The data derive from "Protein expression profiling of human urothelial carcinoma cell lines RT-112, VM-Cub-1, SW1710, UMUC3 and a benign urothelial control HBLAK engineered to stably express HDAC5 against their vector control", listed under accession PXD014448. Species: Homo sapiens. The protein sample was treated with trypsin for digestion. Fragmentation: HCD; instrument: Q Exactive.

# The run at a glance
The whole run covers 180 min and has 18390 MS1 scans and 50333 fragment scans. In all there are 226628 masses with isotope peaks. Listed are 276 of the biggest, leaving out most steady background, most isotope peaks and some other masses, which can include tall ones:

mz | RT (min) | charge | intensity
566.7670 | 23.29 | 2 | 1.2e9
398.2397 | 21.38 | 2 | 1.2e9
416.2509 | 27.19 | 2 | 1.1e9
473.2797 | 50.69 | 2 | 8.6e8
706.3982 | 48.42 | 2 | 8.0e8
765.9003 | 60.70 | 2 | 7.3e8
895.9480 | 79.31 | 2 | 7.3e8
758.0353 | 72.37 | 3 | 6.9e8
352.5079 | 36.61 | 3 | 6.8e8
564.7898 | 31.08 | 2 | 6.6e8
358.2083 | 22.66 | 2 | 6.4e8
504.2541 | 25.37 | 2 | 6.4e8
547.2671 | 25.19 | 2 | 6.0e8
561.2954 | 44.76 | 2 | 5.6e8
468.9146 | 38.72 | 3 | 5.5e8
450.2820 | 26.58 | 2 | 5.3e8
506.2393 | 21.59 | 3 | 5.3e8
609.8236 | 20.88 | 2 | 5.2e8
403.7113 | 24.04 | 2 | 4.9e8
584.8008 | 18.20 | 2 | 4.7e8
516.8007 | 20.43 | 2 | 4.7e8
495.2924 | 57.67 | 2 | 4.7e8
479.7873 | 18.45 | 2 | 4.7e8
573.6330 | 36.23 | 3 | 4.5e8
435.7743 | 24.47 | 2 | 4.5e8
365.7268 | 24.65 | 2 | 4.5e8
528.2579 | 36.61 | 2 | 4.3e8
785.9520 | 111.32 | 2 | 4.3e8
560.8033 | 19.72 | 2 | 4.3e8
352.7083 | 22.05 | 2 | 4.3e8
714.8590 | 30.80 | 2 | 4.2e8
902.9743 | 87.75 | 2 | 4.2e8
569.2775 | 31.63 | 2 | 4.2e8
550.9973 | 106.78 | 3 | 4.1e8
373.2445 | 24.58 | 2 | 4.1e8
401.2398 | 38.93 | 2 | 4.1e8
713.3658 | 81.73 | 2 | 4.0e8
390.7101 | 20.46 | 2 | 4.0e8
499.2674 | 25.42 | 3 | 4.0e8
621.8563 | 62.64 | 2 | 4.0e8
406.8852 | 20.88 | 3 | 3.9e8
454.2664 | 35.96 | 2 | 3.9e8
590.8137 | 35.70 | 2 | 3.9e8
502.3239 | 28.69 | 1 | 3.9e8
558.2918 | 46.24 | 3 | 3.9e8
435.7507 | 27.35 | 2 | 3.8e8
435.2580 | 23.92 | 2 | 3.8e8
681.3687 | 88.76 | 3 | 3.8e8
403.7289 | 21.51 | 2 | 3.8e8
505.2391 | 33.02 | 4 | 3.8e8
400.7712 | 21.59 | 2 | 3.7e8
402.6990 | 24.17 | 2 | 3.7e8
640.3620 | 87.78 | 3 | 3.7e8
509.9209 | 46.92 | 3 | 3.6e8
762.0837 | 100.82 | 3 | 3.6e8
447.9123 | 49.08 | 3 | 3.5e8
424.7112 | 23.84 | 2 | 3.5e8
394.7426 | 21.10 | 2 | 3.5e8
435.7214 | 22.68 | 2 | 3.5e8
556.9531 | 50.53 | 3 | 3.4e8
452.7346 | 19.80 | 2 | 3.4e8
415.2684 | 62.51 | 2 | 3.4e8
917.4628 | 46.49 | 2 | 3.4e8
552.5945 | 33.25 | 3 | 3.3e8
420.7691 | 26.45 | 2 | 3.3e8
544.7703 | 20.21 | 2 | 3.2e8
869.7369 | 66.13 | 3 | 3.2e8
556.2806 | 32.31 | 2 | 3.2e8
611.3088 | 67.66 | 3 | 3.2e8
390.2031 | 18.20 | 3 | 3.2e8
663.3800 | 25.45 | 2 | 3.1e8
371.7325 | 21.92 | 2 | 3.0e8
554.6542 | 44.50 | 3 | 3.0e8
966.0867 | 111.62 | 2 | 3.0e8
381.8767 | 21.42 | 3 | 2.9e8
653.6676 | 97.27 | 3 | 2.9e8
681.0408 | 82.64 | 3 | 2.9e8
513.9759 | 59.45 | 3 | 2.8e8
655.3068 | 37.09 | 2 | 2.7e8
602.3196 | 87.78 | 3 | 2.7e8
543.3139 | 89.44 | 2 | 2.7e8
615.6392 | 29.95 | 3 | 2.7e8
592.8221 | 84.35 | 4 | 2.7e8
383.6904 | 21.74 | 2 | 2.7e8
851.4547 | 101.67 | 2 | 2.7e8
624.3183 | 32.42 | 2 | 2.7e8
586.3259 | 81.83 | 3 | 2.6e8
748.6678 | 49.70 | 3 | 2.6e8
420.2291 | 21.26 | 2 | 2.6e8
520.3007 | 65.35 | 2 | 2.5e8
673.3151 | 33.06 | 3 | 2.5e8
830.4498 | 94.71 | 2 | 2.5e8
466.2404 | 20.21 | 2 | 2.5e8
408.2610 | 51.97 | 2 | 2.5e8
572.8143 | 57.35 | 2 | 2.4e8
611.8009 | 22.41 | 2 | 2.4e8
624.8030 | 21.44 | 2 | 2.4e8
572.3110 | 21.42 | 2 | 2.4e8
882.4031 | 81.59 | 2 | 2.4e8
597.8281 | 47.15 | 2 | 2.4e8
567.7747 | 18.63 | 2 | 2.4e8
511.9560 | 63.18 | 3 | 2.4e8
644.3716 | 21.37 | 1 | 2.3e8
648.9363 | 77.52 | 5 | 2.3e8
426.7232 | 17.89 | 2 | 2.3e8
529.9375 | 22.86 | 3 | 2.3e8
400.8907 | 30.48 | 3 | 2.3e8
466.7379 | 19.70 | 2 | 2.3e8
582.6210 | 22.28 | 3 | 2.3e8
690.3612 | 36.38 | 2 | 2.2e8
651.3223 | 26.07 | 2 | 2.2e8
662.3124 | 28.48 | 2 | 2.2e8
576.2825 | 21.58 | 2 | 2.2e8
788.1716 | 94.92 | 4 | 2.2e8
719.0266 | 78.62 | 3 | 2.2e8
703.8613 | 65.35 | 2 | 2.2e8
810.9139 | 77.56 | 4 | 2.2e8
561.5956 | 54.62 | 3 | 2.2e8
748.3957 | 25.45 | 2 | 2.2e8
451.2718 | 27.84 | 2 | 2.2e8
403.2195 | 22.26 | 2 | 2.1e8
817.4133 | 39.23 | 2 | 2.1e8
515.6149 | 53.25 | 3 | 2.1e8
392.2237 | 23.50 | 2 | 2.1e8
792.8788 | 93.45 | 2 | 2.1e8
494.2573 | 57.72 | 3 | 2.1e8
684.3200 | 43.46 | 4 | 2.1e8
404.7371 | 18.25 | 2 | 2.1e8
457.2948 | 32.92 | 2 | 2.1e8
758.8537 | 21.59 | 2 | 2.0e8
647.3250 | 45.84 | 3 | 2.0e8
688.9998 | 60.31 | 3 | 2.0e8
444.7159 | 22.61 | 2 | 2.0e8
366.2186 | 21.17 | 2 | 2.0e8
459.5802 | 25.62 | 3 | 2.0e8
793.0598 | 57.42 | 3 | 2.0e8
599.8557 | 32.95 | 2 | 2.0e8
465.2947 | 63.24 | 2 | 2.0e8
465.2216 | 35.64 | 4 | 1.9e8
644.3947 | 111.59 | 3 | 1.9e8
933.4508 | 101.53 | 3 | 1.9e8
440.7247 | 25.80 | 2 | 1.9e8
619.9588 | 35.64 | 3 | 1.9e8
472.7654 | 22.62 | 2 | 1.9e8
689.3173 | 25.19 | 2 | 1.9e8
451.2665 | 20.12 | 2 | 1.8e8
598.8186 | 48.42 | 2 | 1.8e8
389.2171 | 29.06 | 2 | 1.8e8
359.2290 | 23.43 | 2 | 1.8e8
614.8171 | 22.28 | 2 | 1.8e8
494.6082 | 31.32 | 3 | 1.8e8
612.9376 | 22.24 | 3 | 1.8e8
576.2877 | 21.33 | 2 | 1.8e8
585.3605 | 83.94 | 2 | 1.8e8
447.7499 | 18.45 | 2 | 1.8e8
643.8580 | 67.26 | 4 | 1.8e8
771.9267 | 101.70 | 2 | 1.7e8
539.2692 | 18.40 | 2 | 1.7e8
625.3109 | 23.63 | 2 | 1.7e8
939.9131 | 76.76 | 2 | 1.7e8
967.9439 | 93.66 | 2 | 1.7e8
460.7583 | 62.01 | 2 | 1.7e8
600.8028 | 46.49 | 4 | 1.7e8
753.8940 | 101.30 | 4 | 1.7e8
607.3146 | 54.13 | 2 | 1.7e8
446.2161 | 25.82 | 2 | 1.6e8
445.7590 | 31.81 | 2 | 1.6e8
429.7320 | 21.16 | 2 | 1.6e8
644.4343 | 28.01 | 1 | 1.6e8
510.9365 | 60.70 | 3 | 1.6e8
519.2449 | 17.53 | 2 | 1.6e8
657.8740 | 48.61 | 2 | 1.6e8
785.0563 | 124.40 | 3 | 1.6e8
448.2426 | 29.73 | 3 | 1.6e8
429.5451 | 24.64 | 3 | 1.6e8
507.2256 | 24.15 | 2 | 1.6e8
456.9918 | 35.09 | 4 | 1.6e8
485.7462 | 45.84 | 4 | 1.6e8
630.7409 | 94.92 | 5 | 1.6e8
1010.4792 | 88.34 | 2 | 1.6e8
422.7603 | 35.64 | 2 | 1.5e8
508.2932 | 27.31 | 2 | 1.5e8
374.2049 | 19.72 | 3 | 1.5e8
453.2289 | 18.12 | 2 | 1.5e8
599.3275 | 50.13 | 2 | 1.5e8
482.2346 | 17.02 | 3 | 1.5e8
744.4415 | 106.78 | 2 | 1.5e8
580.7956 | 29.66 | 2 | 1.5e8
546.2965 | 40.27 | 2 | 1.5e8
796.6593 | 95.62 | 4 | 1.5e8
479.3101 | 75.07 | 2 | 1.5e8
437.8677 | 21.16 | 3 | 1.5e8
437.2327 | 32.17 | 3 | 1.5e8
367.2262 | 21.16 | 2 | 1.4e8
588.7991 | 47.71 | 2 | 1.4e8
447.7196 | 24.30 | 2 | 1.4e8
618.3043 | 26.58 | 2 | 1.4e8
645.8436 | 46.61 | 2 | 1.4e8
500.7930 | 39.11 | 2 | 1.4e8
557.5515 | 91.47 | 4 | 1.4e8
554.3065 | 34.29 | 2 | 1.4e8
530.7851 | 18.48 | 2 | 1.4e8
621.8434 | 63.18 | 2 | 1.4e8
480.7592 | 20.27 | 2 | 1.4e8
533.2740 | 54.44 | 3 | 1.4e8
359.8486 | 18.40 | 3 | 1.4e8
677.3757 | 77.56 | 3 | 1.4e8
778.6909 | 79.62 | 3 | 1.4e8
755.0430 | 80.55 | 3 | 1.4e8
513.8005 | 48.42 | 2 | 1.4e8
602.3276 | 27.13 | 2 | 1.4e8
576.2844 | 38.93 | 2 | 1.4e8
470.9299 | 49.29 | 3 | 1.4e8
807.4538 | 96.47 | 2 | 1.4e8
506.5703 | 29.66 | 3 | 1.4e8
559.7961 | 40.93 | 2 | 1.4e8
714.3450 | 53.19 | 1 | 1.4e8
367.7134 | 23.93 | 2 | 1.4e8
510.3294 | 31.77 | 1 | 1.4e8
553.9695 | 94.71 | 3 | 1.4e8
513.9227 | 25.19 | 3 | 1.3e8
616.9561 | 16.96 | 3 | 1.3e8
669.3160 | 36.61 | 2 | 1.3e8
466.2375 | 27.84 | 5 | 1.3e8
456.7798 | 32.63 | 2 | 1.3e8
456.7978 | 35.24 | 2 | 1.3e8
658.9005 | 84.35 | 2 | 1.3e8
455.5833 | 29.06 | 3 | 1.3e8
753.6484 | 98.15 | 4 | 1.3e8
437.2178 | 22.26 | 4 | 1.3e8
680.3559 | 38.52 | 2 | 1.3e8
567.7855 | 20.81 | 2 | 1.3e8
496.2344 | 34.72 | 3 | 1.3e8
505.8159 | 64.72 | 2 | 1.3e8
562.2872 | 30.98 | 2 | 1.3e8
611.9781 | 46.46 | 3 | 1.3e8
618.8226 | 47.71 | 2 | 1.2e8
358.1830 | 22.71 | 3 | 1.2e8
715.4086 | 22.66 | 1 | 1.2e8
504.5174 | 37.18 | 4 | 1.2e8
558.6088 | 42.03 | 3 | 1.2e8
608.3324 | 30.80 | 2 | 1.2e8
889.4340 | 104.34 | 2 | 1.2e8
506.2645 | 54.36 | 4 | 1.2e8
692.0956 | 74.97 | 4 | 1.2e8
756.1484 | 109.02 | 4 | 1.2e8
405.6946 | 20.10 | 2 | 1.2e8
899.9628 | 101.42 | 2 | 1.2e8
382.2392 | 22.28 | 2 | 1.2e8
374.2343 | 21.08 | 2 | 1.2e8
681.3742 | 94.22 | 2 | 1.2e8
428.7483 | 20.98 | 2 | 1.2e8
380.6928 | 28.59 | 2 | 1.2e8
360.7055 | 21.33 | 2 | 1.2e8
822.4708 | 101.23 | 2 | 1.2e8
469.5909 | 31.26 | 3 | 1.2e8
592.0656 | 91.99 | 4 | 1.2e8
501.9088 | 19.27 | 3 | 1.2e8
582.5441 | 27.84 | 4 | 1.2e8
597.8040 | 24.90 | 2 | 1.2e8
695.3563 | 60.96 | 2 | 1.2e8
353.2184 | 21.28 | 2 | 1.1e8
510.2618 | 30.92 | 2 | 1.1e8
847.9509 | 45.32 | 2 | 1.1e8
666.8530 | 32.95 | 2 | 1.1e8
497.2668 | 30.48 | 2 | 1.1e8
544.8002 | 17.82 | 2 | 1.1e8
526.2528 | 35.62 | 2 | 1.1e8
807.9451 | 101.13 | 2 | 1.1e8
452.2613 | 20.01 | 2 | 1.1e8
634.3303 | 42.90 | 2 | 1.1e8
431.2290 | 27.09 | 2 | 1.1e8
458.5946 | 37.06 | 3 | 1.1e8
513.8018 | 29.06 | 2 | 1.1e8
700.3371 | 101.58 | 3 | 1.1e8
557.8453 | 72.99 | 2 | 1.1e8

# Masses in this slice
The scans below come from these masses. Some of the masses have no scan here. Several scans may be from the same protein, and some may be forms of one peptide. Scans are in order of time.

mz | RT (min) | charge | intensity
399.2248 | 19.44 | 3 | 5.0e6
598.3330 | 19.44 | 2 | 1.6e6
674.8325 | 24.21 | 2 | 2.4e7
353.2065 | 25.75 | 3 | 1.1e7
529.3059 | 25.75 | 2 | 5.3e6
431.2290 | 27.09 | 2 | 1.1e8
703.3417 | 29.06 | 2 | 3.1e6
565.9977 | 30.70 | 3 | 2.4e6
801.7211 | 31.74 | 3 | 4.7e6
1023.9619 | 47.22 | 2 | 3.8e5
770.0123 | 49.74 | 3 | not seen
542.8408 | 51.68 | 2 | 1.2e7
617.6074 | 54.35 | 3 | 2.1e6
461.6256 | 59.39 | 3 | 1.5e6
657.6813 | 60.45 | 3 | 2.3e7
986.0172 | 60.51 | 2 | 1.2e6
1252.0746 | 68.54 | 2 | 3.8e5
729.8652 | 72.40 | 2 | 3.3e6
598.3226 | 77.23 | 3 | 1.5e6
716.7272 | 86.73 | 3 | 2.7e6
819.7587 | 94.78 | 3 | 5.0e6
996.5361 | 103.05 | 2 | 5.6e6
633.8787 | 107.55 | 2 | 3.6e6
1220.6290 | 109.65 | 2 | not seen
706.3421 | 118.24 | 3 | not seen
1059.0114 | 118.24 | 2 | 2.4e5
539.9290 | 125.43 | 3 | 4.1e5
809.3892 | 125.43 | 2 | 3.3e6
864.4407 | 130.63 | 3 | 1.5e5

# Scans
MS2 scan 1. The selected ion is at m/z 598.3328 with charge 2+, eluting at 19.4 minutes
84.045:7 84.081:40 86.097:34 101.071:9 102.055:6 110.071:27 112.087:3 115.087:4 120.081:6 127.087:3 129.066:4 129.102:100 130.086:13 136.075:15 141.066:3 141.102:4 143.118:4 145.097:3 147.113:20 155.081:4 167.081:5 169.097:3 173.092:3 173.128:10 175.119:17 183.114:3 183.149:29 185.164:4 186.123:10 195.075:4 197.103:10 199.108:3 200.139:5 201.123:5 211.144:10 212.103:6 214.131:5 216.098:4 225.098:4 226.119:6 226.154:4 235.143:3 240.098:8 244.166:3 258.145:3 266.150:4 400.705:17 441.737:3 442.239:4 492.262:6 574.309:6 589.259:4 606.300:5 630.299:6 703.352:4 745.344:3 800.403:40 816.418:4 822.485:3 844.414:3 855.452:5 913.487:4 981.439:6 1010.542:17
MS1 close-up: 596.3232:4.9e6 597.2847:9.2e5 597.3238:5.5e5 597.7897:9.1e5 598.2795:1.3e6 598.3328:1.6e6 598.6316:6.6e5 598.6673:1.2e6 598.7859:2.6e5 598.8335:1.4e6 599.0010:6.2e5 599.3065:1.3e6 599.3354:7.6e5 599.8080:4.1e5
Peak identities:
- imm. E-H2O, 84.045
- imm. K-NH3, 84.081
- imm. L/I, 86.097
- imm. E, 102.055
- imm. H, 110.071
- imm. R-NH3, 112.087
- imm. Y, 136.075
- b2-NH3, 169.097
- y1, 175.119
- b2, 186.123
- b3-NH3, 266.150
- y6++, 400.705
- y4, 574.309
- y5, 703.352
- y6, 800.403
- y7, 913.487
- y8, 1010.542
Peptide: GKPLPEYHVR, probability 0.98

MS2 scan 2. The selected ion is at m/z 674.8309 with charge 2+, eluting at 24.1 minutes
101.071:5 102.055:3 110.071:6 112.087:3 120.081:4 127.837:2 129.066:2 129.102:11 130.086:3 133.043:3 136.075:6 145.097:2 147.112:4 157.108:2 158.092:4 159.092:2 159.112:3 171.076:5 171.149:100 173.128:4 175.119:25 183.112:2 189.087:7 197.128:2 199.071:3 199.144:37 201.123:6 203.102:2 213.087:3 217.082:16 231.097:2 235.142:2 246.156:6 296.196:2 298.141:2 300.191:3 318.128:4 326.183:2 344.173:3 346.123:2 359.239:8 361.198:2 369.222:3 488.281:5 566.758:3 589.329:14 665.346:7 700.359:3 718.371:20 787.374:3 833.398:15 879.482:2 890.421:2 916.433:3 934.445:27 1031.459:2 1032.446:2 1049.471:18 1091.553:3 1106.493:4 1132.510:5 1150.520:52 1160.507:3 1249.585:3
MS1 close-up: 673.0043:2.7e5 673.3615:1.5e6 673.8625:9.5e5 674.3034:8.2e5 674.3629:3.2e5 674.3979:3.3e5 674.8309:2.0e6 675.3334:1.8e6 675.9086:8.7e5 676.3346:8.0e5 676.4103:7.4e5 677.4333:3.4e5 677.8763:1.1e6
Peak identities:
- imm. E, 102.055
- imm. R-NH3, 112.087
- y1-H2O, 157.108
- y1-NH3, 158.092
- a2, 171.149
- int. VT-CO, 173.128
- y1, 175.119
- int. VT-H2O, 183.112
- int. TD-CO, 189.087
- int. TD-H2O, 199.071
- b2, 199.144
- int. VT, 201.123
- int. ET-CO, 203.102
- int. ET-H2O, 213.087
- int. TD, 217.082
- int. ET, 231.097
- y2, 246.156
- b3, 300.191
- int. TDT, 318.128
- int. TDE, 346.123
- y3, 359.239
- y4, 488.281
- y10-H2O++, 566.758
- y5, 589.329
- y6-H2O, 700.359
- y6, 718.371
- y7, 833.398
- y8-H2O, 916.433
- y8, 934.445
- y9-H2O, 1031.459
- y9-NH3, 1032.446
- y9, 1049.471
- y10-H2O, 1132.510
- y10, 1150.520
- y11, 1249.585
Peptide: VVTDTDETELAR, probability 0.99

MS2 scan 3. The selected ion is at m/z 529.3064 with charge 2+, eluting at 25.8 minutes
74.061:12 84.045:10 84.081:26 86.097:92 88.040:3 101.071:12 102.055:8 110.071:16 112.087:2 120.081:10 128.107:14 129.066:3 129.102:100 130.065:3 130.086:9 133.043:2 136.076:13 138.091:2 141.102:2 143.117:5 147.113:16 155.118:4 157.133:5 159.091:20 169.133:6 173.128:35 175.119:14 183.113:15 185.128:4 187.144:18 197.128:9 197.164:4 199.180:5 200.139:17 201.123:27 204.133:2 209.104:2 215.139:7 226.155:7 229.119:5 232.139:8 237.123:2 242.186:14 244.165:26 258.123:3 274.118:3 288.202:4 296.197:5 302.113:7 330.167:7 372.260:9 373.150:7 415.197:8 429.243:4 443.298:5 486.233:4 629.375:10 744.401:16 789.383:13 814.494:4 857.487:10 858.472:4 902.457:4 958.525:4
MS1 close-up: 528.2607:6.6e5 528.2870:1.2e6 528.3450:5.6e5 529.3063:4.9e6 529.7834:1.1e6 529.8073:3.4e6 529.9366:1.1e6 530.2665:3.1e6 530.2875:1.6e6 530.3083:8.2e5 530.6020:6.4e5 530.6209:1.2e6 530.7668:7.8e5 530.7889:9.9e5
Peak identities:
- imm. T, 74.061
- imm. K-NH3, 84.081
- imm. L/I, 86.097
- imm. D, 88.040
- y1-H2O, 129.102
- y1-NH3, 130.086
- y1, 147.113
- imm. W, 159.091
- a2, 173.128
- b2-H2O, 183.113
- int. TL-CO, 187.144
- int. TL-H2O, 197.128
- int. AK, 200.139
- b2, 201.123
- int. TL, 215.139
- y2-H2O, 226.155
- int. LD, 229.119
- y2, 244.165
- int. WA, 258.123
- int. DW-CO, 274.118
- b3-H2O, 296.197
- int. DW, 302.113
- int. TLD, 330.167
- y3, 372.260
- int. DWA, 373.150
- int. LDW, 415.197
- y4, 443.298
- int. LDWA, 486.233
- y5, 629.375
- y6, 744.401
- y7, 857.487
Peptide: VTLDWAKPK, probability 0.99

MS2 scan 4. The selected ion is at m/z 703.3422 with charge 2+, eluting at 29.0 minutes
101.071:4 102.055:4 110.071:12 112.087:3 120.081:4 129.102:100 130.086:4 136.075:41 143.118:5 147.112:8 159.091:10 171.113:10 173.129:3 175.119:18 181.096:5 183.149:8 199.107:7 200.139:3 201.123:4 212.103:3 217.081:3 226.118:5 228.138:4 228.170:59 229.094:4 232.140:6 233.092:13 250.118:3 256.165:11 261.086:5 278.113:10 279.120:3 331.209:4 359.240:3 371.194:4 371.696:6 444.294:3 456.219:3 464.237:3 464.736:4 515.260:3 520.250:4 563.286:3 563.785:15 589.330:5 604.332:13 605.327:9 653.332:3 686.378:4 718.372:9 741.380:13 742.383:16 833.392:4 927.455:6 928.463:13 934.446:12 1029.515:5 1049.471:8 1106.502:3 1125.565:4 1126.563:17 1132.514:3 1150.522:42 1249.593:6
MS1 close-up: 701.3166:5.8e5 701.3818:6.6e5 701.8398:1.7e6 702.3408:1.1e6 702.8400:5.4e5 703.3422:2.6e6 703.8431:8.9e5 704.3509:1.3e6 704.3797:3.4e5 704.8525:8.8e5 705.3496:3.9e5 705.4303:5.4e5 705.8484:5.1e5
Against scan 2, the neutral mass is about 57.02 Da heavier. The peaks in common include scan 2's y3, y5, y6, y7, y8, y9, y10 and y11. Moved by the same mass: scan 2's b2 to 256.165.
Peak identities:
- imm. E, 102.055
- imm. R-NH3, 112.087
- a1, 129.102
- int. VT-CO, 173.129
- y1, 175.119
- int. VT, 201.123
- int. TD, 217.081
- a2, 228.170
- b2, 256.165
- y3, 359.240
- y5, 589.330
- y6, 718.372
- y7, 833.392
- y8, 934.446
- y9, 1049.471
- y10-H2O, 1132.514
- y10, 1150.522
- y11, 1249.593
Peptide: [+57.0215]-VVTDTDETELAR, probability 0.80

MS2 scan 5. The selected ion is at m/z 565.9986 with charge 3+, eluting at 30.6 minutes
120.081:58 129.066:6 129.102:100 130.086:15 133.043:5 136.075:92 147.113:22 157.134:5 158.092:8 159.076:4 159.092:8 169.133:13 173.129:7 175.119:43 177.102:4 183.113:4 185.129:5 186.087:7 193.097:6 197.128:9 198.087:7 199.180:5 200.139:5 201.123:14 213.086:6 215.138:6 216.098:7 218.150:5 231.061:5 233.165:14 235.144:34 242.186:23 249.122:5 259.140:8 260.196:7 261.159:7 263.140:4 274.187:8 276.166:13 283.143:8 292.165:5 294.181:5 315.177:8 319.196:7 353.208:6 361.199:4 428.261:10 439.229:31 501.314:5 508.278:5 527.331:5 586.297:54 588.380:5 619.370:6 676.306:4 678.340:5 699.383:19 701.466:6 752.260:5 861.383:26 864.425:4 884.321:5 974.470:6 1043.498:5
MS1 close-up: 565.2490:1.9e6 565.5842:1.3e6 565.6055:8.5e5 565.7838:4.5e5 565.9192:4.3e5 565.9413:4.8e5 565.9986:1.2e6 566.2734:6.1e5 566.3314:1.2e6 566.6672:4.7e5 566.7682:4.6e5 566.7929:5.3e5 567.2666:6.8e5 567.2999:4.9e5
Peak identities:
- y1-H2O, 129.102
- y1-NH3, 130.086
- imm. Y, 136.075
- y1, 147.113
- y2-H2O, 200.139
- y2-NH3, 201.123
- y2, 218.150
- a2, 235.144
- b2, 263.140
- b5++, 294.181
- y3, 319.196
- y6, 588.380
- y12++, 619.370
- y7, 701.466
Peptide: YVPVKGDHVIGIVTAK, probability 0.99

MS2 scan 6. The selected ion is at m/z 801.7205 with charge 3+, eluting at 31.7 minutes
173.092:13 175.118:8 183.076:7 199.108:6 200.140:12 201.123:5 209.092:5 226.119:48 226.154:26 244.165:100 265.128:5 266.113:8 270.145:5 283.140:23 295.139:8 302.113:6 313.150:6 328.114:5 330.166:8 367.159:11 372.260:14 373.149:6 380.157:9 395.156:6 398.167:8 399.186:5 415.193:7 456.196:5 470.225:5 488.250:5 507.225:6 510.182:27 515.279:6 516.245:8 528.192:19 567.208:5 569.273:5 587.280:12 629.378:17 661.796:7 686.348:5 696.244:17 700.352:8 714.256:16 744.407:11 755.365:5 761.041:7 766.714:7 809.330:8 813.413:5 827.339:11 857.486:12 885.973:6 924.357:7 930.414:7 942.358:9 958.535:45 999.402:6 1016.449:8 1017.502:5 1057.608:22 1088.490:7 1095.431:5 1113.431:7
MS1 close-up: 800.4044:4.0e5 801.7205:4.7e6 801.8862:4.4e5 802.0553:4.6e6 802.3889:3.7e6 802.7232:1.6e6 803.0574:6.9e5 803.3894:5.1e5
Peak identities:
- y2-H2O, 226.154
- y2, 244.165
- int. TLD, 330.166
- y3, 372.260
- int. DWA, 373.149
- int. DGNK, 415.193
- int. TLDW, 516.245
- y5, 629.378
- y6, 744.407
- y7, 857.486
- y16++, 885.973
- y8, 958.535
- b18++, 1016.449
- y9, 1057.608
Peptide: [+57.0215]-EAMEDGEIDGNKVTLDWAKPK, probability 0.15 / EAM[+57.0215]EDGEIDGNKVTLDWAKPK, probability 0.10 / EAMEDGEIDGNK[+57.0215]VTLDWAKPK, probability 0.05
Positional isomers that this scan does not fully resolve.

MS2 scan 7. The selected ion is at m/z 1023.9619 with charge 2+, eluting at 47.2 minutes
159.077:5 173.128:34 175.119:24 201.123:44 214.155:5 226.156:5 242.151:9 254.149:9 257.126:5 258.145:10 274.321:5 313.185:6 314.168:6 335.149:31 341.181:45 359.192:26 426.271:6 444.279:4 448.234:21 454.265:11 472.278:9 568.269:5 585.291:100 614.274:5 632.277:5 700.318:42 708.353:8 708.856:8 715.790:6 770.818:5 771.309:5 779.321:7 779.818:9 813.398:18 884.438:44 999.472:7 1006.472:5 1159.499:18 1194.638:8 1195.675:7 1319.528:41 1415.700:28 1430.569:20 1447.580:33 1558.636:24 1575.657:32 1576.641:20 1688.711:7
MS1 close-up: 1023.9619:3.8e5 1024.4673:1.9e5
Peak identities:
- int. GT, 159.077
- a2, 173.128
- y1, 175.119
- b2, 201.123
- int. IQ-CO, 214.155
- int. IQ, 242.151
- int. QQ, 257.126
- b3, 258.145
- y2, 335.149
- b4-H2O, 341.181
- b4, 359.192
- a5, 444.279
- y3, 448.234
- b5-H2O, 454.265
- b5, 472.278
- y4-NH3, 568.269
- y4, 585.291
- y5, 700.318
- y11-NH3++, 715.790
- y12-H2O++, 779.321
- y12-NH3++, 779.818
- y6, 813.398
- y7, 884.438
- y8, 999.472
- y9, 1159.499
- y10, 1319.528
- y11-NH3, 1430.569
- y11, 1447.580
- y12, 1575.657
- y13, 1688.711
Peptide: SLGTIQQC[+57.0215]C[+57.0215]DAIDHLC[+57.0215]R, probability 0.99

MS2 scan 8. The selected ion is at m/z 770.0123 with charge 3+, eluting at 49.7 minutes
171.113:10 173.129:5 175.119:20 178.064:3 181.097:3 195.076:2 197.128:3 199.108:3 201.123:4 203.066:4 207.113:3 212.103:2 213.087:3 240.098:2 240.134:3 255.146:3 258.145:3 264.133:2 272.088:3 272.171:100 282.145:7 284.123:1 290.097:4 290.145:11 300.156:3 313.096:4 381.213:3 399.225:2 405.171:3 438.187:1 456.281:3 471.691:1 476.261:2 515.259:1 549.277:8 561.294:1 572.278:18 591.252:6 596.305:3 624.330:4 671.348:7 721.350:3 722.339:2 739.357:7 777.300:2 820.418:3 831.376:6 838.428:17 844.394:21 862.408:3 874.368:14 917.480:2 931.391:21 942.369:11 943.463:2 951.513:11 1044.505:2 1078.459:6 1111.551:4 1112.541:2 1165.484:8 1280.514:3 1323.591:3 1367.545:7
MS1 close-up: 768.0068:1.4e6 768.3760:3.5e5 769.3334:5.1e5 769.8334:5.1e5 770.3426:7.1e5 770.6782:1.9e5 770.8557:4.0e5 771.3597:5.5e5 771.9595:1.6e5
Peak identities:
- y1, 175.119
- int. DP, 213.087
- y2-NH3, 255.146
- y2, 272.171
- b2-H2O, 282.145
- b2, 300.156
- int. ADVI, 399.225
- y5, 515.259
- y6, 572.278
- y7, 671.348
- y8, 831.376
- b7, 844.394
- y16-NH3++, 874.368
- b8, 943.463
Peptide: [+57.0215]-ELLMNADVIC[+57.0215]C[+57.0215]TC[+57.0215]VGAGDPR, probability 0.40

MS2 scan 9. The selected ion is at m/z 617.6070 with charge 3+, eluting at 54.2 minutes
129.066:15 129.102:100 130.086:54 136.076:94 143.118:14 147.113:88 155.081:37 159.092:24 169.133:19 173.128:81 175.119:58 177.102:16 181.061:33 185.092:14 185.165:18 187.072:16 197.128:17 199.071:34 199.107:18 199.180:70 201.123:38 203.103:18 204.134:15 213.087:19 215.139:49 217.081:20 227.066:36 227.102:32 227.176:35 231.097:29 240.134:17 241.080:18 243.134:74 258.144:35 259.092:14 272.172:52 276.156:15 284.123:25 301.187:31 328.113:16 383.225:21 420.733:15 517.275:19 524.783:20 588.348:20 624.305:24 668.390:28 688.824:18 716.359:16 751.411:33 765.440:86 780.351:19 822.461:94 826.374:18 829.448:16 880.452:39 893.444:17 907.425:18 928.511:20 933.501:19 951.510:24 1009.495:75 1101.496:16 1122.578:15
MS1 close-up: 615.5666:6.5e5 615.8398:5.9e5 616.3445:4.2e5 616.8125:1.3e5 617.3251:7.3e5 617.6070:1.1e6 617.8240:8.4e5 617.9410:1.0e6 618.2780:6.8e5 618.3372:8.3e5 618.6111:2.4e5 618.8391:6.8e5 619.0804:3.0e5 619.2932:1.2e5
Peak identities:
- y1-H2O, 129.102
- y1-NH3, 130.086
- imm. Y, 136.076
- y1, 147.113
- a2, 217.081
- b2-H2O, 227.066
- y2-H2O, 258.144
- y2, 276.156
- b3-H2O, 328.113
- y9++, 624.305
- y10++, 688.824
Peptide: EDTEEYNLRDYFEK, probability 0.90

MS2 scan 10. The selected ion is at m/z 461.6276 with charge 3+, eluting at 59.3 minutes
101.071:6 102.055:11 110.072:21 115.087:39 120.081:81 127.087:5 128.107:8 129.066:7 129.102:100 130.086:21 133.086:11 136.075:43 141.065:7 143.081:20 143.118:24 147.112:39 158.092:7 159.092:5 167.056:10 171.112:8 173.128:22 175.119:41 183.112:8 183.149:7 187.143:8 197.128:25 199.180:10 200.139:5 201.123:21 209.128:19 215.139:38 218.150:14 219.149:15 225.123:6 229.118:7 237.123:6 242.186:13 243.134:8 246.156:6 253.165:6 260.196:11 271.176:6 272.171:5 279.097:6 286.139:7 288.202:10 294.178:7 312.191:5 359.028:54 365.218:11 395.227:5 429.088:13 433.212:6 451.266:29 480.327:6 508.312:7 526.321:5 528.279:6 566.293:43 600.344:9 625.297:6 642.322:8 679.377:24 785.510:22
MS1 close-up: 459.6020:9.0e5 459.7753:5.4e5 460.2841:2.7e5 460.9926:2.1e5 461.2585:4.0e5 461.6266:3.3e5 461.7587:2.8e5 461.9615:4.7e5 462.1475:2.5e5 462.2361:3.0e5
Peak identities:
- a2, 115.087
- y1-H2O, 129.102
- y1-NH3, 130.086
- b2, 143.081
- y1, 147.112
- y3++, 187.143
- y2-H2O, 242.186
- y2, 260.196
- y7, 785.510
Peptide: AAVDLKPTLTIIK, probability 0.90

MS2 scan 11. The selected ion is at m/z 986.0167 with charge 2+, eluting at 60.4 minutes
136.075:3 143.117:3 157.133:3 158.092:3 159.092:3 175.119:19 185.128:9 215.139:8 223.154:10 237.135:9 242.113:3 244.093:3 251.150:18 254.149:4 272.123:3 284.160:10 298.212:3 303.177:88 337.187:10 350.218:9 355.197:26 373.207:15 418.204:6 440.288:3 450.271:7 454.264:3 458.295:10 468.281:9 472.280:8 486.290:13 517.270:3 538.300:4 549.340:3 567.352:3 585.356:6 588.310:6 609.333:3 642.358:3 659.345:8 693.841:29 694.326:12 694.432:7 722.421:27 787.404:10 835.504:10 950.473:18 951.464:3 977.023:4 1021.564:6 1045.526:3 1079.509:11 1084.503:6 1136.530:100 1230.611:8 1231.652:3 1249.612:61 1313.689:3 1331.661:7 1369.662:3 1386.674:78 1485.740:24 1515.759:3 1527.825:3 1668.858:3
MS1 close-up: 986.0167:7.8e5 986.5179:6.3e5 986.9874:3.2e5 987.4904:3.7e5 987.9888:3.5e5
Peak identities:
- imm. Y, 136.075
- a2, 157.133
- y1-NH3, 158.092
- y1, 175.119
- b2, 185.128
- int. TL, 215.139
- int. HL-CO, 223.154
- int. VH, 237.135
- int. DGA, 244.093
- int. HL, 251.150
- b3-H2O, 254.149
- y3, 303.177
- int. LVH, 350.218
- b4-H2O, 355.197
- b4, 373.207
- y4, 418.204
- a5, 458.295
- b5-H2O, 468.281
- b5, 486.290
- y5, 517.270
- b6-H2O, 567.352
- b6, 585.356
- y6, 588.310
- y7, 659.345
- y13++, 693.841
- b7, 722.421
- y8, 787.404
- b8, 835.504
- y9, 950.473
- b10, 1021.564
- y10, 1079.509
- y11, 1136.530
- y12, 1249.612
- y13, 1386.674
- y14, 1485.740
- b16, 1668.858
Peptide: LASTLVHLGEYQAAVDGAR, probability 0.99
Looks chimeric with: EAAWAITNATSGGTPEQIR, charge 2, m/z 986.99; its peaks: b3 272.123, y5 642.358, y10 1045.526, y12 1230.611, y13 1331.661

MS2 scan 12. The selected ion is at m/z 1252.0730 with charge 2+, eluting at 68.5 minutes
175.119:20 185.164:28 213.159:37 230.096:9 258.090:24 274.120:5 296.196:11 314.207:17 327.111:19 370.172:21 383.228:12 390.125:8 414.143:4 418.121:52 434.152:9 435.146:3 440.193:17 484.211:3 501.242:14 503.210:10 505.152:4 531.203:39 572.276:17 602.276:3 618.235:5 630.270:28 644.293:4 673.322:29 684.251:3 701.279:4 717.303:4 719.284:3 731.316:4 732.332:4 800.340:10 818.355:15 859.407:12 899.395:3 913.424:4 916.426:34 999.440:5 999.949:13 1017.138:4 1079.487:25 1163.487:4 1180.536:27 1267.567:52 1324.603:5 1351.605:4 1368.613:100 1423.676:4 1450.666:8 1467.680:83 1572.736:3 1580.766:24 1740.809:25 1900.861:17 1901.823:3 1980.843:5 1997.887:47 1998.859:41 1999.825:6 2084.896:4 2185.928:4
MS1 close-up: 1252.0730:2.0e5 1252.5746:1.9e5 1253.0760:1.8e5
Peak identities:
- y1, 175.119
- a2, 185.164
- b2, 213.159
- b3-H2O, 296.196
- b3, 314.207
- b4-H2O, 383.228
- int. PC[+57.0215]C[+57.0215], 418.121
- int. C[+57.0215]C[+57.0215]I, 434.152
- int. SPC[+57.0215]C[+57.0215], 505.152
- int. PC[+57.0215]C[+57.0215]I, 531.203
- int. PC[+57.0215]C[+57.0215]IV, 630.270
- b7-H2O, 800.340
- b7, 818.355
- b8-H2O, 913.424
- y17-H2O, 2084.896
Peptide: LVTSPC[+57.0215]C[+57.0215]IVTSTYGWTANM[+57.0215]ER, probability 0.30 / LVTSPC[+57.0215]C[+57.0215]IVTSTYGWTANME[+57.0215]R, probability 0.05
Positional isomers that this scan does not fully resolve.

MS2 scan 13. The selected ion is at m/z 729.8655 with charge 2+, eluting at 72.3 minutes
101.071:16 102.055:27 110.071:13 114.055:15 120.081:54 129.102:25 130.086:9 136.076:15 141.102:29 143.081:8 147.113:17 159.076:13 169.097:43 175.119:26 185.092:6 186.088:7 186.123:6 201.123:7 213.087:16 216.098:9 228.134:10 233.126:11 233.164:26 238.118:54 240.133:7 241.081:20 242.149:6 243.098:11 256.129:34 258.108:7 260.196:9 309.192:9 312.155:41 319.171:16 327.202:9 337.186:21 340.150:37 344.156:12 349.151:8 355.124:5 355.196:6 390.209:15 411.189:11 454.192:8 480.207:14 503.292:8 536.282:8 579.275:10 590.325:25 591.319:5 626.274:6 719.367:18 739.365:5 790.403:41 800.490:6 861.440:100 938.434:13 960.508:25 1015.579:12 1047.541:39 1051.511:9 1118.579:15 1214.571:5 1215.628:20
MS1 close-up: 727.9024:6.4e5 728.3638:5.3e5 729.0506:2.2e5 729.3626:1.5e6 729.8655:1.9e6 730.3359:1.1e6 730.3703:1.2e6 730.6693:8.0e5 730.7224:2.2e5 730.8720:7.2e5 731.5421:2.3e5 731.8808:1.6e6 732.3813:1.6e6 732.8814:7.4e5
Peak identities:
- imm. E, 102.055
- y1, 175.119
- a2, 216.098
- int. PAS-H2O, 238.118
- int. VAA, 242.149
- int. PAS, 256.129
- y3, 319.171
- int. PASV, 355.196
- y4, 390.209
- y5, 503.292
- y6, 590.325
- y7, 719.367
- y8, 790.403
- y9, 861.440
- y10, 960.508
- y11, 1047.541
- b11-H2O, 1051.511
- y12, 1118.579
- y13, 1215.628
Peptide: [+43.0058]-AEPASVAAESLAGSR, probability 0.85

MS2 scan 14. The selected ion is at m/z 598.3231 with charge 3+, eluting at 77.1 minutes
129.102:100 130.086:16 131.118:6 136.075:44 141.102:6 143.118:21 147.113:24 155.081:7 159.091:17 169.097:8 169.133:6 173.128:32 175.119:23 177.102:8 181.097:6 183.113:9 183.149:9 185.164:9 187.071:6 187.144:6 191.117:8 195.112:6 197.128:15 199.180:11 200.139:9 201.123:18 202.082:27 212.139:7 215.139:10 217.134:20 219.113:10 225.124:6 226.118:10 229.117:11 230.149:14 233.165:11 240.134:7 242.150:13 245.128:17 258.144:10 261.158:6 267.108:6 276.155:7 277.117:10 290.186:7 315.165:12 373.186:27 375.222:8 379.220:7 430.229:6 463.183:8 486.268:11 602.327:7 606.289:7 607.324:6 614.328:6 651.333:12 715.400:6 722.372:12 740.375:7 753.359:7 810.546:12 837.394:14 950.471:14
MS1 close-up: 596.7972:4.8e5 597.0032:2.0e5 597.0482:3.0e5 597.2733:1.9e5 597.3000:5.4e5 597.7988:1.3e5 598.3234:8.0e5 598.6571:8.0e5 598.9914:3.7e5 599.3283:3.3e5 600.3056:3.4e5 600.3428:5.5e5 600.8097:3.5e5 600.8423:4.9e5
Peak identities:
- y1-H2O, 129.102
- y1-NH3, 130.086
- y1, 147.113
- b2-H2O, 212.139
- b2, 230.149
- y2-H2O, 258.144
- y2, 276.155
- y3, 375.222
- b5, 602.327
- y5, 651.333
- y6, 722.372
- y7, 837.394
- y8, 950.471
Peptide: TKPFQLQLDAFEVEK, probability 0.99

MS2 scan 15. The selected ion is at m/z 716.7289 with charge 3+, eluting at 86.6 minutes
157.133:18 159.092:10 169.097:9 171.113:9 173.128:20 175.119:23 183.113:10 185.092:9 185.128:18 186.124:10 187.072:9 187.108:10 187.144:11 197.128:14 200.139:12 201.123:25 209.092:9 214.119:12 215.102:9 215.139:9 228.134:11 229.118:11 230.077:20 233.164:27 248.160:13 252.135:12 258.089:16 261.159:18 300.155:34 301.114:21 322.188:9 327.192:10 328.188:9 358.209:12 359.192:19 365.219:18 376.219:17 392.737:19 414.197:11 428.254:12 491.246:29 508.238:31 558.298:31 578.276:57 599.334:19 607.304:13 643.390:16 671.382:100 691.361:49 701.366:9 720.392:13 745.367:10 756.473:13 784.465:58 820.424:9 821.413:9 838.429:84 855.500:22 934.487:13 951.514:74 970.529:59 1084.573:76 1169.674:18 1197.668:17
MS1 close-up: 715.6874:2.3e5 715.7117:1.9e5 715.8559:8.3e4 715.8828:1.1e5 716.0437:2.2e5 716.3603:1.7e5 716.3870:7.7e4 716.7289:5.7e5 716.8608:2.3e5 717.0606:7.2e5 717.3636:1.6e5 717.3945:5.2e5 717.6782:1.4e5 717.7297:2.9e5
Peak identities:
- int. IA-CO, 157.133
- int. LS-CO, 173.128
- int. LS-H2O, 183.113
- int. IA, 185.128
- int. AD, 187.072
- int. TI-CO, 187.144
- int. TI-H2O, 197.128
- int. NI-CO, 200.139
- int. LS, 201.123
- int. TI, 215.139
- int. NI, 228.134
- int. DN, 230.077
- int. IF-CO, 233.164
- y2, 248.160
- int. IF, 261.159
- int. IAD, 300.155
- int. ADN, 301.114
- b6-H2O++, 327.192
- y3-H2O, 358.209
- y3-NH3, 359.192
- y3, 376.219
- b7++, 392.737
- int. IADN, 414.197
- b8++, 428.254
- y4, 491.246
- b5, 558.298
- y5, 578.276
- b11++, 599.334
- a6, 643.390
- b6, 671.382
- y6, 691.361
- a7, 756.473
- b7, 784.465
- y7-H2O, 820.424
- y7, 838.429
- b8, 855.500
- y8-NH3, 934.487
- y8, 951.514
- b9, 970.529
- b10, 1084.573
Peptide: RQATTIIADNIIFLSDQTK, probability 0.99

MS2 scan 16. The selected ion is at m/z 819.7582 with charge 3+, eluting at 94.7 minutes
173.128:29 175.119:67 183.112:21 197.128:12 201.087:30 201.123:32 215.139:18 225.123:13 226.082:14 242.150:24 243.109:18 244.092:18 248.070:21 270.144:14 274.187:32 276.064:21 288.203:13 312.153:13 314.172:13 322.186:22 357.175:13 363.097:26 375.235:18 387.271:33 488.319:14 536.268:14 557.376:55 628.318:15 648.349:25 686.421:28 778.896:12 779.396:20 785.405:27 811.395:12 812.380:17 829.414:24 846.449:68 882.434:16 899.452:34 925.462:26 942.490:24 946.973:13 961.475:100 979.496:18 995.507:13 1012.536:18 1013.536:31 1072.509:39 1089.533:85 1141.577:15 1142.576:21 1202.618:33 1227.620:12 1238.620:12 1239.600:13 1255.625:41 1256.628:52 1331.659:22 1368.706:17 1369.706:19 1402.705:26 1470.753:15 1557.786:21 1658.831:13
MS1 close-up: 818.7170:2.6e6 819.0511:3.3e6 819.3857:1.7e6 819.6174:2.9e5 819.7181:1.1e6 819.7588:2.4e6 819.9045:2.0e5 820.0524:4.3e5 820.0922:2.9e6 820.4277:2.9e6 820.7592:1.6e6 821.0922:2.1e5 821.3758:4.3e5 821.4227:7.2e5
Peak identities:
- int. LS-CO, 173.128
- y1, 175.119
- int. LS-H2O, 183.112
- int. AE, 201.087
- int. LS, 201.123
- b2-NH3, 226.082
- int. LQ, 242.150
- b2, 243.109
- int. QD, 244.092
- int. DC[+57.0215]-CO, 248.070
- y2, 274.187
- int. DC[+57.0215], 276.064
- int. IAE, 314.172
- int. LQD, 357.175
- y3, 387.271
- y9-H2O++, 536.268
- y5, 557.376
- y6, 686.421
- b7-H2O, 811.395
- b7-NH3, 812.380
- y7, 846.449
- b8-NH3, 925.462
- b8, 942.490
- y8, 961.475
- y9-NH3, 1072.509
- y9, 1089.533
- y10, 1202.618
- b11-NH3, 1238.620
- y11, 1331.659
- y12, 1402.705
Peptide: QNLSKEELIAELQDC[+57.0215]EGLIVR, probability 0.99

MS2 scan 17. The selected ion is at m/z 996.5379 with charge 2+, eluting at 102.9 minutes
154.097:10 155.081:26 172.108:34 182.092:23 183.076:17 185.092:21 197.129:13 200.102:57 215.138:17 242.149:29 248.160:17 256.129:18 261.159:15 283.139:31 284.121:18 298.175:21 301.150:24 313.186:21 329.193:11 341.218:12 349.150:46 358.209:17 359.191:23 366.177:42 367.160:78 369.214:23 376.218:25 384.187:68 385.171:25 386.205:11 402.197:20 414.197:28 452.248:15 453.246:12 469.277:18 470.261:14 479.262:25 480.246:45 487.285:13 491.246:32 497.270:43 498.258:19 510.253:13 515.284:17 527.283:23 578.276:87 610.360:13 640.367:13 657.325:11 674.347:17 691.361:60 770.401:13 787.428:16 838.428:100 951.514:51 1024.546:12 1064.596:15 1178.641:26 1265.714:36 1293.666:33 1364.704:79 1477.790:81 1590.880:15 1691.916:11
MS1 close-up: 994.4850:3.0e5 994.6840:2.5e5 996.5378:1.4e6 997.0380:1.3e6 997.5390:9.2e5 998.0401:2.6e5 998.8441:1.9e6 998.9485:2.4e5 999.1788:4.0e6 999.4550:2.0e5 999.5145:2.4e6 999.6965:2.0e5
Compared with scan 15, this peptide measures about 156.10 Da lighter. Recurring here: that scan's y2, y3, y4, y5, y6, y7 and y8. Shifted by that mass: that scan's b5 to 402.197 (b4 here), b6 to 515.284 (b5 here).
Peak identities:
- a2, 172.108
- b2-H2O, 182.092
- b2-NH3, 183.076
- int. TI-H2O, 197.129
- b2, 200.102
- int. TI, 215.138
- y2, 248.160
- int. IF, 261.159
- b3-H2O, 283.139
- b3-NH3, 284.121
- b3, 301.150
- int. NII, 341.218
- y3-H2O, 358.209
- y3-NH3, 359.191
- y3, 376.218
- b4-H2O, 384.187
- b4-NH3, 385.171
- b4, 402.197
- int. IADN, 414.197
- a5, 487.285
- y4, 491.246
- b5-H2O, 497.270
- b5-NH3, 498.258
- b5, 515.284
- y5, 578.276
- b6-H2O, 610.360
- y6, 691.361
- y14-NH3++, 787.428
- y7, 838.428
- y8, 951.514
- y9, 1064.596
- y10, 1178.641
- y11, 1293.666
- y12, 1364.704
- y13, 1477.790
- y14, 1590.880
- y15, 1691.916
Peptide: QATTIIADNIIFLSDQTK, probability 0.99

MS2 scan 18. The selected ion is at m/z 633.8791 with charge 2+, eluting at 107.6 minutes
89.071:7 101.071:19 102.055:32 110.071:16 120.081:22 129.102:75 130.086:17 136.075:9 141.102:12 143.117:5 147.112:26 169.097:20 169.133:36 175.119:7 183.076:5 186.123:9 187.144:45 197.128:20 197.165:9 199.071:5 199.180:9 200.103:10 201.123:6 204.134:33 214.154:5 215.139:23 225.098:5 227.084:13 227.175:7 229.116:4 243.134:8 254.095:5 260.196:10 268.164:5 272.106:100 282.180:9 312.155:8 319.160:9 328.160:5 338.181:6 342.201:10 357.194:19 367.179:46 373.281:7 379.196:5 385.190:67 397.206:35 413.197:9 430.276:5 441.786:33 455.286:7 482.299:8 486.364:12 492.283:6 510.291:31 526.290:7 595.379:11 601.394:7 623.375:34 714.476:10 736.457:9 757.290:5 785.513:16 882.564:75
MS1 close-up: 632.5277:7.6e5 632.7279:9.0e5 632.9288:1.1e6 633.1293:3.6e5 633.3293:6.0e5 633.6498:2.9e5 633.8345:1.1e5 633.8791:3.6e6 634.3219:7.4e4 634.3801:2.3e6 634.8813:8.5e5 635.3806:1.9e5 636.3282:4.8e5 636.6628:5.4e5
Peak identities:
- y1-H2O, 129.102
- y1-NH3, 130.086
- y1, 147.112
- b2-H2O, 254.095
- y2, 260.196
- b2, 272.106
- int. IPA, 282.180
- int. LDL, 342.201
- a3, 357.194
- b3-H2O, 367.179
- y3, 373.281
- b3, 385.190
- int. PALD, 397.206
- y8++, 441.786
- int. LDLL, 455.286
- y4, 486.364
- int. PALDL, 510.291
- y5, 601.394
- int. PALDLL, 623.375
- y6, 714.476
- y7, 785.513
- y8, 882.564
Peptide: C[+39.9949]KIPALDLLIK, probability 0.75

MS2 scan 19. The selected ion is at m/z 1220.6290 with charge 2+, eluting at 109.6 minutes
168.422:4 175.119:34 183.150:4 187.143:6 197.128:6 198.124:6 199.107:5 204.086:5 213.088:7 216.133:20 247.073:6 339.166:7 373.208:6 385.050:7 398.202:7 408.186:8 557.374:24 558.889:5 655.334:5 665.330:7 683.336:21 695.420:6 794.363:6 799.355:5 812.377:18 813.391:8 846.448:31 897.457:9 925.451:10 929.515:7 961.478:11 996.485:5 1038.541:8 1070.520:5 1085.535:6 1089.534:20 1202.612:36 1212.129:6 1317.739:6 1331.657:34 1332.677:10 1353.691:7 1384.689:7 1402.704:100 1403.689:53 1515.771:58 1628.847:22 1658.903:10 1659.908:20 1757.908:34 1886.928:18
Compared with scan 16, this peptide measures about 17.01 Da lighter. The peaks in common include scan 16's y1, y5, y7, y8, y9, y10, y11 and y12.
Peak identities:
- y1, 175.119
- int. SK-H2O, 198.124
- int. SK, 216.133
- b3, 339.166
- b4-H2O, 408.186
- y5, 557.374
- b6-H2O, 665.330
- b6, 683.336
- b7-H2O, 794.363
- b7, 812.377
- y7, 846.448
- b8, 925.451
- y8, 961.478
- b9, 1038.541
- y9, 1089.534
- y10, 1202.612
- y11, 1331.657
- y12-H2O, 1384.689
- y12, 1402.704
- y13, 1515.771
- y14, 1628.847
- y15, 1757.908
- y16, 1886.928
Peptide: [-17.0265]-QNLSKEELIAELQDC[+57.0215]EGLIVR, probability 0.99

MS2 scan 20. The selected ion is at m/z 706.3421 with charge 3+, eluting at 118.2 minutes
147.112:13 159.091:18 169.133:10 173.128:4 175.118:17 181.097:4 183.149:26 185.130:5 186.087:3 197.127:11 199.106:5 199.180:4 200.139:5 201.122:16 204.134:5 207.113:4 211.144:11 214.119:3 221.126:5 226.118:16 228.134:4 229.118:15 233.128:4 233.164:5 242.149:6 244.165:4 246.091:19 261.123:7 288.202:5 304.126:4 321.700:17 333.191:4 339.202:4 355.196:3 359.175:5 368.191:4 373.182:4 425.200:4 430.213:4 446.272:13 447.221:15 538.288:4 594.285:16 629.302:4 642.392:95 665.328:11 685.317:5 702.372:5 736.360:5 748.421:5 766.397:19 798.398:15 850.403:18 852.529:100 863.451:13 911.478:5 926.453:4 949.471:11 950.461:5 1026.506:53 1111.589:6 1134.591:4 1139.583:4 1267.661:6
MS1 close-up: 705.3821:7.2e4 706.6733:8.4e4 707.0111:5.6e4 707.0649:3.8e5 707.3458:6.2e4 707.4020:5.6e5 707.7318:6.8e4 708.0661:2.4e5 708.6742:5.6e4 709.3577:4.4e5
Peak identities:
- y1, 147.112
- b2, 246.091
- b3, 359.175
- b4, 430.213
- y4, 447.221
- y5, 594.285
- y6, 665.328
- y7, 736.360
- b8, 850.403
- y9, 949.471
Peptide: MNLASSFVNGFVNAAFGQDK, probability 0.99
Looks chimeric with: YPPPTELLDLQPLPVSALR, charge 3, m/z 707.07; its peaks: y1 175.118, b2 261.123, y2 288.202, y4 446.272, y6 642.392, b6 685.317, b7 798.398, y8 852.529, b9 1026.506, b11 1267.661

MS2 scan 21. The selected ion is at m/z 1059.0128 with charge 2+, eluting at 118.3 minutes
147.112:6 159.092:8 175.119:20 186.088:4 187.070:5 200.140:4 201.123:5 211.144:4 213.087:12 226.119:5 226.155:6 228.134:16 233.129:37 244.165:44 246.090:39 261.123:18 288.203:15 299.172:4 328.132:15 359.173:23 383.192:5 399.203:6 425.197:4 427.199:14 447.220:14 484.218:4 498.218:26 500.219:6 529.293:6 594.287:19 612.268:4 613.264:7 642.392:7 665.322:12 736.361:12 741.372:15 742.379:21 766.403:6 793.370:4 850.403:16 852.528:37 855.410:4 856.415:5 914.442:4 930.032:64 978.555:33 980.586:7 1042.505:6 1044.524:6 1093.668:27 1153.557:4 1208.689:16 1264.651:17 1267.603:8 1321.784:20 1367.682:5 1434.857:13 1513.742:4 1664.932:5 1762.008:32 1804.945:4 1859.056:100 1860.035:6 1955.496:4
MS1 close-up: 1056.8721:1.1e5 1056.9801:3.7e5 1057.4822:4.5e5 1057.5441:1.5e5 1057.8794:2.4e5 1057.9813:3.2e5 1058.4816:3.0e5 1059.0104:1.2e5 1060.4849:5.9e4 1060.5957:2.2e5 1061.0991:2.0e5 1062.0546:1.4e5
Same neutral mass as scan 20, in a different charge state and at about the same time. Recurring here: that scan's b2, b3, b8, y1, y4, y5, y6 and y7.
Peak identities:
- y1, 147.112
- b2, 246.090
- b3, 359.173
- y4, 447.220
- b5-NH3, 500.219
- y5, 594.287
- y6, 665.322
- y7, 736.361
- b8, 850.403
- y11, 1153.557
- b12, 1267.603
- y14, 1513.742
Peptide: MNLASSFVNGFVNAAFGQDK, probability 0.99

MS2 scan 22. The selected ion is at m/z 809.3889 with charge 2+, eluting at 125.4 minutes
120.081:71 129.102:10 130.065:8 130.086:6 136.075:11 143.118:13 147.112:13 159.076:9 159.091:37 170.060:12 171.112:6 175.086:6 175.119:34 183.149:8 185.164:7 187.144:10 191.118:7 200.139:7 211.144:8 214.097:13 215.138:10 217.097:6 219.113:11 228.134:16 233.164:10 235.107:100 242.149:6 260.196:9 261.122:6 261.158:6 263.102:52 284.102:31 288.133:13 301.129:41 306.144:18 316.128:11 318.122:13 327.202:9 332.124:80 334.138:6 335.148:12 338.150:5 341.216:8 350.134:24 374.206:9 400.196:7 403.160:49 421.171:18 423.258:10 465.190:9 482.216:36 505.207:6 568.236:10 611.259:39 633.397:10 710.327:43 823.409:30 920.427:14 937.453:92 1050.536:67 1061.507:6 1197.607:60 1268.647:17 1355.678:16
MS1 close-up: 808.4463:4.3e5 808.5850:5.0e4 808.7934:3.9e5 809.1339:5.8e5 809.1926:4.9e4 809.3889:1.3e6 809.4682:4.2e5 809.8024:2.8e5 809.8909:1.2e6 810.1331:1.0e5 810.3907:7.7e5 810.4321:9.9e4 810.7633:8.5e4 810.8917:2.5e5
Peak identities:
- imm. F, 120.081
- int. SA, 159.076
- y1, 175.119
- int. AF-CO, 191.118
- int. IN-CO, 200.139
- int. AF, 219.113
- int. IN, 228.134
- int. FI-CO, 233.164
- a2, 235.107
- int. FI, 261.158
- b2, 263.102
- int. FSA-H2O, 288.133
- int. FSA, 306.144
- y2-NH3, 318.122
- int. NLV, 327.202
- b3-H2O, 332.124
- y2, 335.148
- int. INL, 341.216
- b3, 350.134
- b4-H2O, 403.160
- b4, 421.171
- y3-NH3, 465.190
- y3, 482.216
- b5, 568.236
- y4, 611.259
- y5, 710.327
- y6, 823.409
- y7-NH3, 920.427
- y7, 937.453
- y8, 1050.536
- y9, 1197.607
- y10, 1268.647
- y11, 1355.678
Peptide: DFSAFINLVEFC[+57.0215]R, probability 0.99

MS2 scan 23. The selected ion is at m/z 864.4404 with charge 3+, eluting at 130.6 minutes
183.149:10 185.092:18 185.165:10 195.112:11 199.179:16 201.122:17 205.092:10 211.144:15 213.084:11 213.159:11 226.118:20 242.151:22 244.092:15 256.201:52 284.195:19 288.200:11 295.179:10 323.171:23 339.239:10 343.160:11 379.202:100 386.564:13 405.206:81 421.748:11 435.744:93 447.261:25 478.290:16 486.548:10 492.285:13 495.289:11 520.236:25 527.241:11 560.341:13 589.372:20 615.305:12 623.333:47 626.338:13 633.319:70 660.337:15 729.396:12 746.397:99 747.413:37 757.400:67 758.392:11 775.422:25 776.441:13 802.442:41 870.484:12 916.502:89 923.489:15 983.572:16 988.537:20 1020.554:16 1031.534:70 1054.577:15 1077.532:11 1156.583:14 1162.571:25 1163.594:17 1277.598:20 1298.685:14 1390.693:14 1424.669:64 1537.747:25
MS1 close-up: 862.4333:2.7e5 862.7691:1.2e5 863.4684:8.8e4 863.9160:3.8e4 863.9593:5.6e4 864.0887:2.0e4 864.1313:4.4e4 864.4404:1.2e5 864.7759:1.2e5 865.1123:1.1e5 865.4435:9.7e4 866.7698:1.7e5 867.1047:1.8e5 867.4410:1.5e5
Peak identities:
- b2, 185.092
- int. PP, 195.112
- int. VT, 201.122
- int. PQ, 226.118
- int. GLL, 284.195
- int. PPQ, 323.171
- b4, 379.202
- y3, 405.206
- y4, 520.236
- y5-H2O, 615.305
- y5, 633.319
- y6, 746.397
- y8, 916.502
- y9, 1031.534
- b10, 1054.577
- y10, 1162.571
- y11, 1277.598
- y12, 1424.669
- y13, 1537.747
Peptide: [+42.0106]-AAPPQPVTHLIFDMDGLLLDTER, probability 0.99

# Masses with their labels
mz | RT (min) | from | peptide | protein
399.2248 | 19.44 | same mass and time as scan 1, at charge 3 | GKPLPEYHVR | PRKDC
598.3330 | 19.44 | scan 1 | GKPLPEYHVR | PRKDC
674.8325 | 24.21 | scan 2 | VVTDTDETELAR | EIF2S1
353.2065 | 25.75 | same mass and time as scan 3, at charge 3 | VTLDWAKPK | NCL
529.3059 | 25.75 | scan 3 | VTLDWAKPK | NCL
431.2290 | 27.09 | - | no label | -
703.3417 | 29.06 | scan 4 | [+57.0215]-VVTDTDETELAR (uncertain) | EIF2S1, if the peptide is right
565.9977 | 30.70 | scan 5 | YVPVKGDHVIGIVTAK | EXOSC3
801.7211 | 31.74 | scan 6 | [+57.0215]-EAMEDGEIDGNKVTLDWAKPK (only a guess) | NCL, if the peptide is right
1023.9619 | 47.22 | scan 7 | SLGTIQQC[+57.0215]C[+57.0215]DAIDHLC[+57.0215]R | PRKDC
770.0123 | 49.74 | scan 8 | [+57.0215]-ELLMNADVIC[+57.0215]C[+57.0215]TC[+57.0215]VGAGDPR (only a guess) | UPF1, if the peptide is right
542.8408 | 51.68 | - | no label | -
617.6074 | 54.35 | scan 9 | EDTEEYNLRDYFEK | HNRNPA3
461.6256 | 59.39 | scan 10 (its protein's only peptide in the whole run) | AAVDLKPTLTIIK | ETS1 (rests on one peptide)
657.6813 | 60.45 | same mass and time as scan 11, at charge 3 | LASTLVHLGEYQAAVDGAR | CLTC
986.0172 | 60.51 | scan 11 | LASTLVHLGEYQAAVDGAR | CLTC
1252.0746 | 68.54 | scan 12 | LVTSPC[+57.0215]C[+57.0215]IVTSTYGWTANM[+57.0215]ER (only a guess) | HSP90AA1, if the peptide is right
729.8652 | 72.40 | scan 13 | [+43.0058]-AEPASVAAESLAGSR | EXOSC3
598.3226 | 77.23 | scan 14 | TKPFQLQLDAFEVEK | HMMR
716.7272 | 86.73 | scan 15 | RQATTIIADNIIFLSDQTK | SSBP1
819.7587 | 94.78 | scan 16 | QNLSKEELIAELQDC[+57.0215]EGLIVR | PHGDH
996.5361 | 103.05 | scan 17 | QATTIIADNIIFLSDQTK | SSBP1
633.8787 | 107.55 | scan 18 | C[+39.9949]KIPALDLLIK (uncertain) | PRKDC, if the peptide is right
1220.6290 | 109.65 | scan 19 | [-17.0265]-QNLSKEELIAELQDC[+57.0215]EGLIVR | PHGDH
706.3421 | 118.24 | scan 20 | MNLASSFVNGFVNAAFGQDK | PSMD2
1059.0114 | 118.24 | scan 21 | MNLASSFVNGFVNAAFGQDK | PSMD2
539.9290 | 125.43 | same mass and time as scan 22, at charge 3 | DFSAFINLVEFC[+57.0215]R | PRKDC
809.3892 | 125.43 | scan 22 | DFSAFINLVEFC[+57.0215]R | PRKDC
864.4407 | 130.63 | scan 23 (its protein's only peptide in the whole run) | [+42.0106]-AAPPQPVTHLIFDMDGLLLDTER | PUDP (rests on one peptide)

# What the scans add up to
- Scans 1, 7 and 22: 3 peptides of DNA-dependent protein kinase catalytic subunit (PRKDC, P78527). These scans cover residues 619-631, 1120-1136 and 3709-3718 of its 4128 residues. Scan 18 may belong here too.
- Scans 5 and 13: 2 peptides of Exosome complex component RRP40 (EXOSC3, Q9NQT5). These scans cover residues 2-16 and 109-124 of its 275 residues.
- Scans 15 and 17: 2 peptides of Single-stranded DNA-binding protein, mitochondrial (SSBP1, Q04837). These scans cover residues 127-145 of its 148 residues.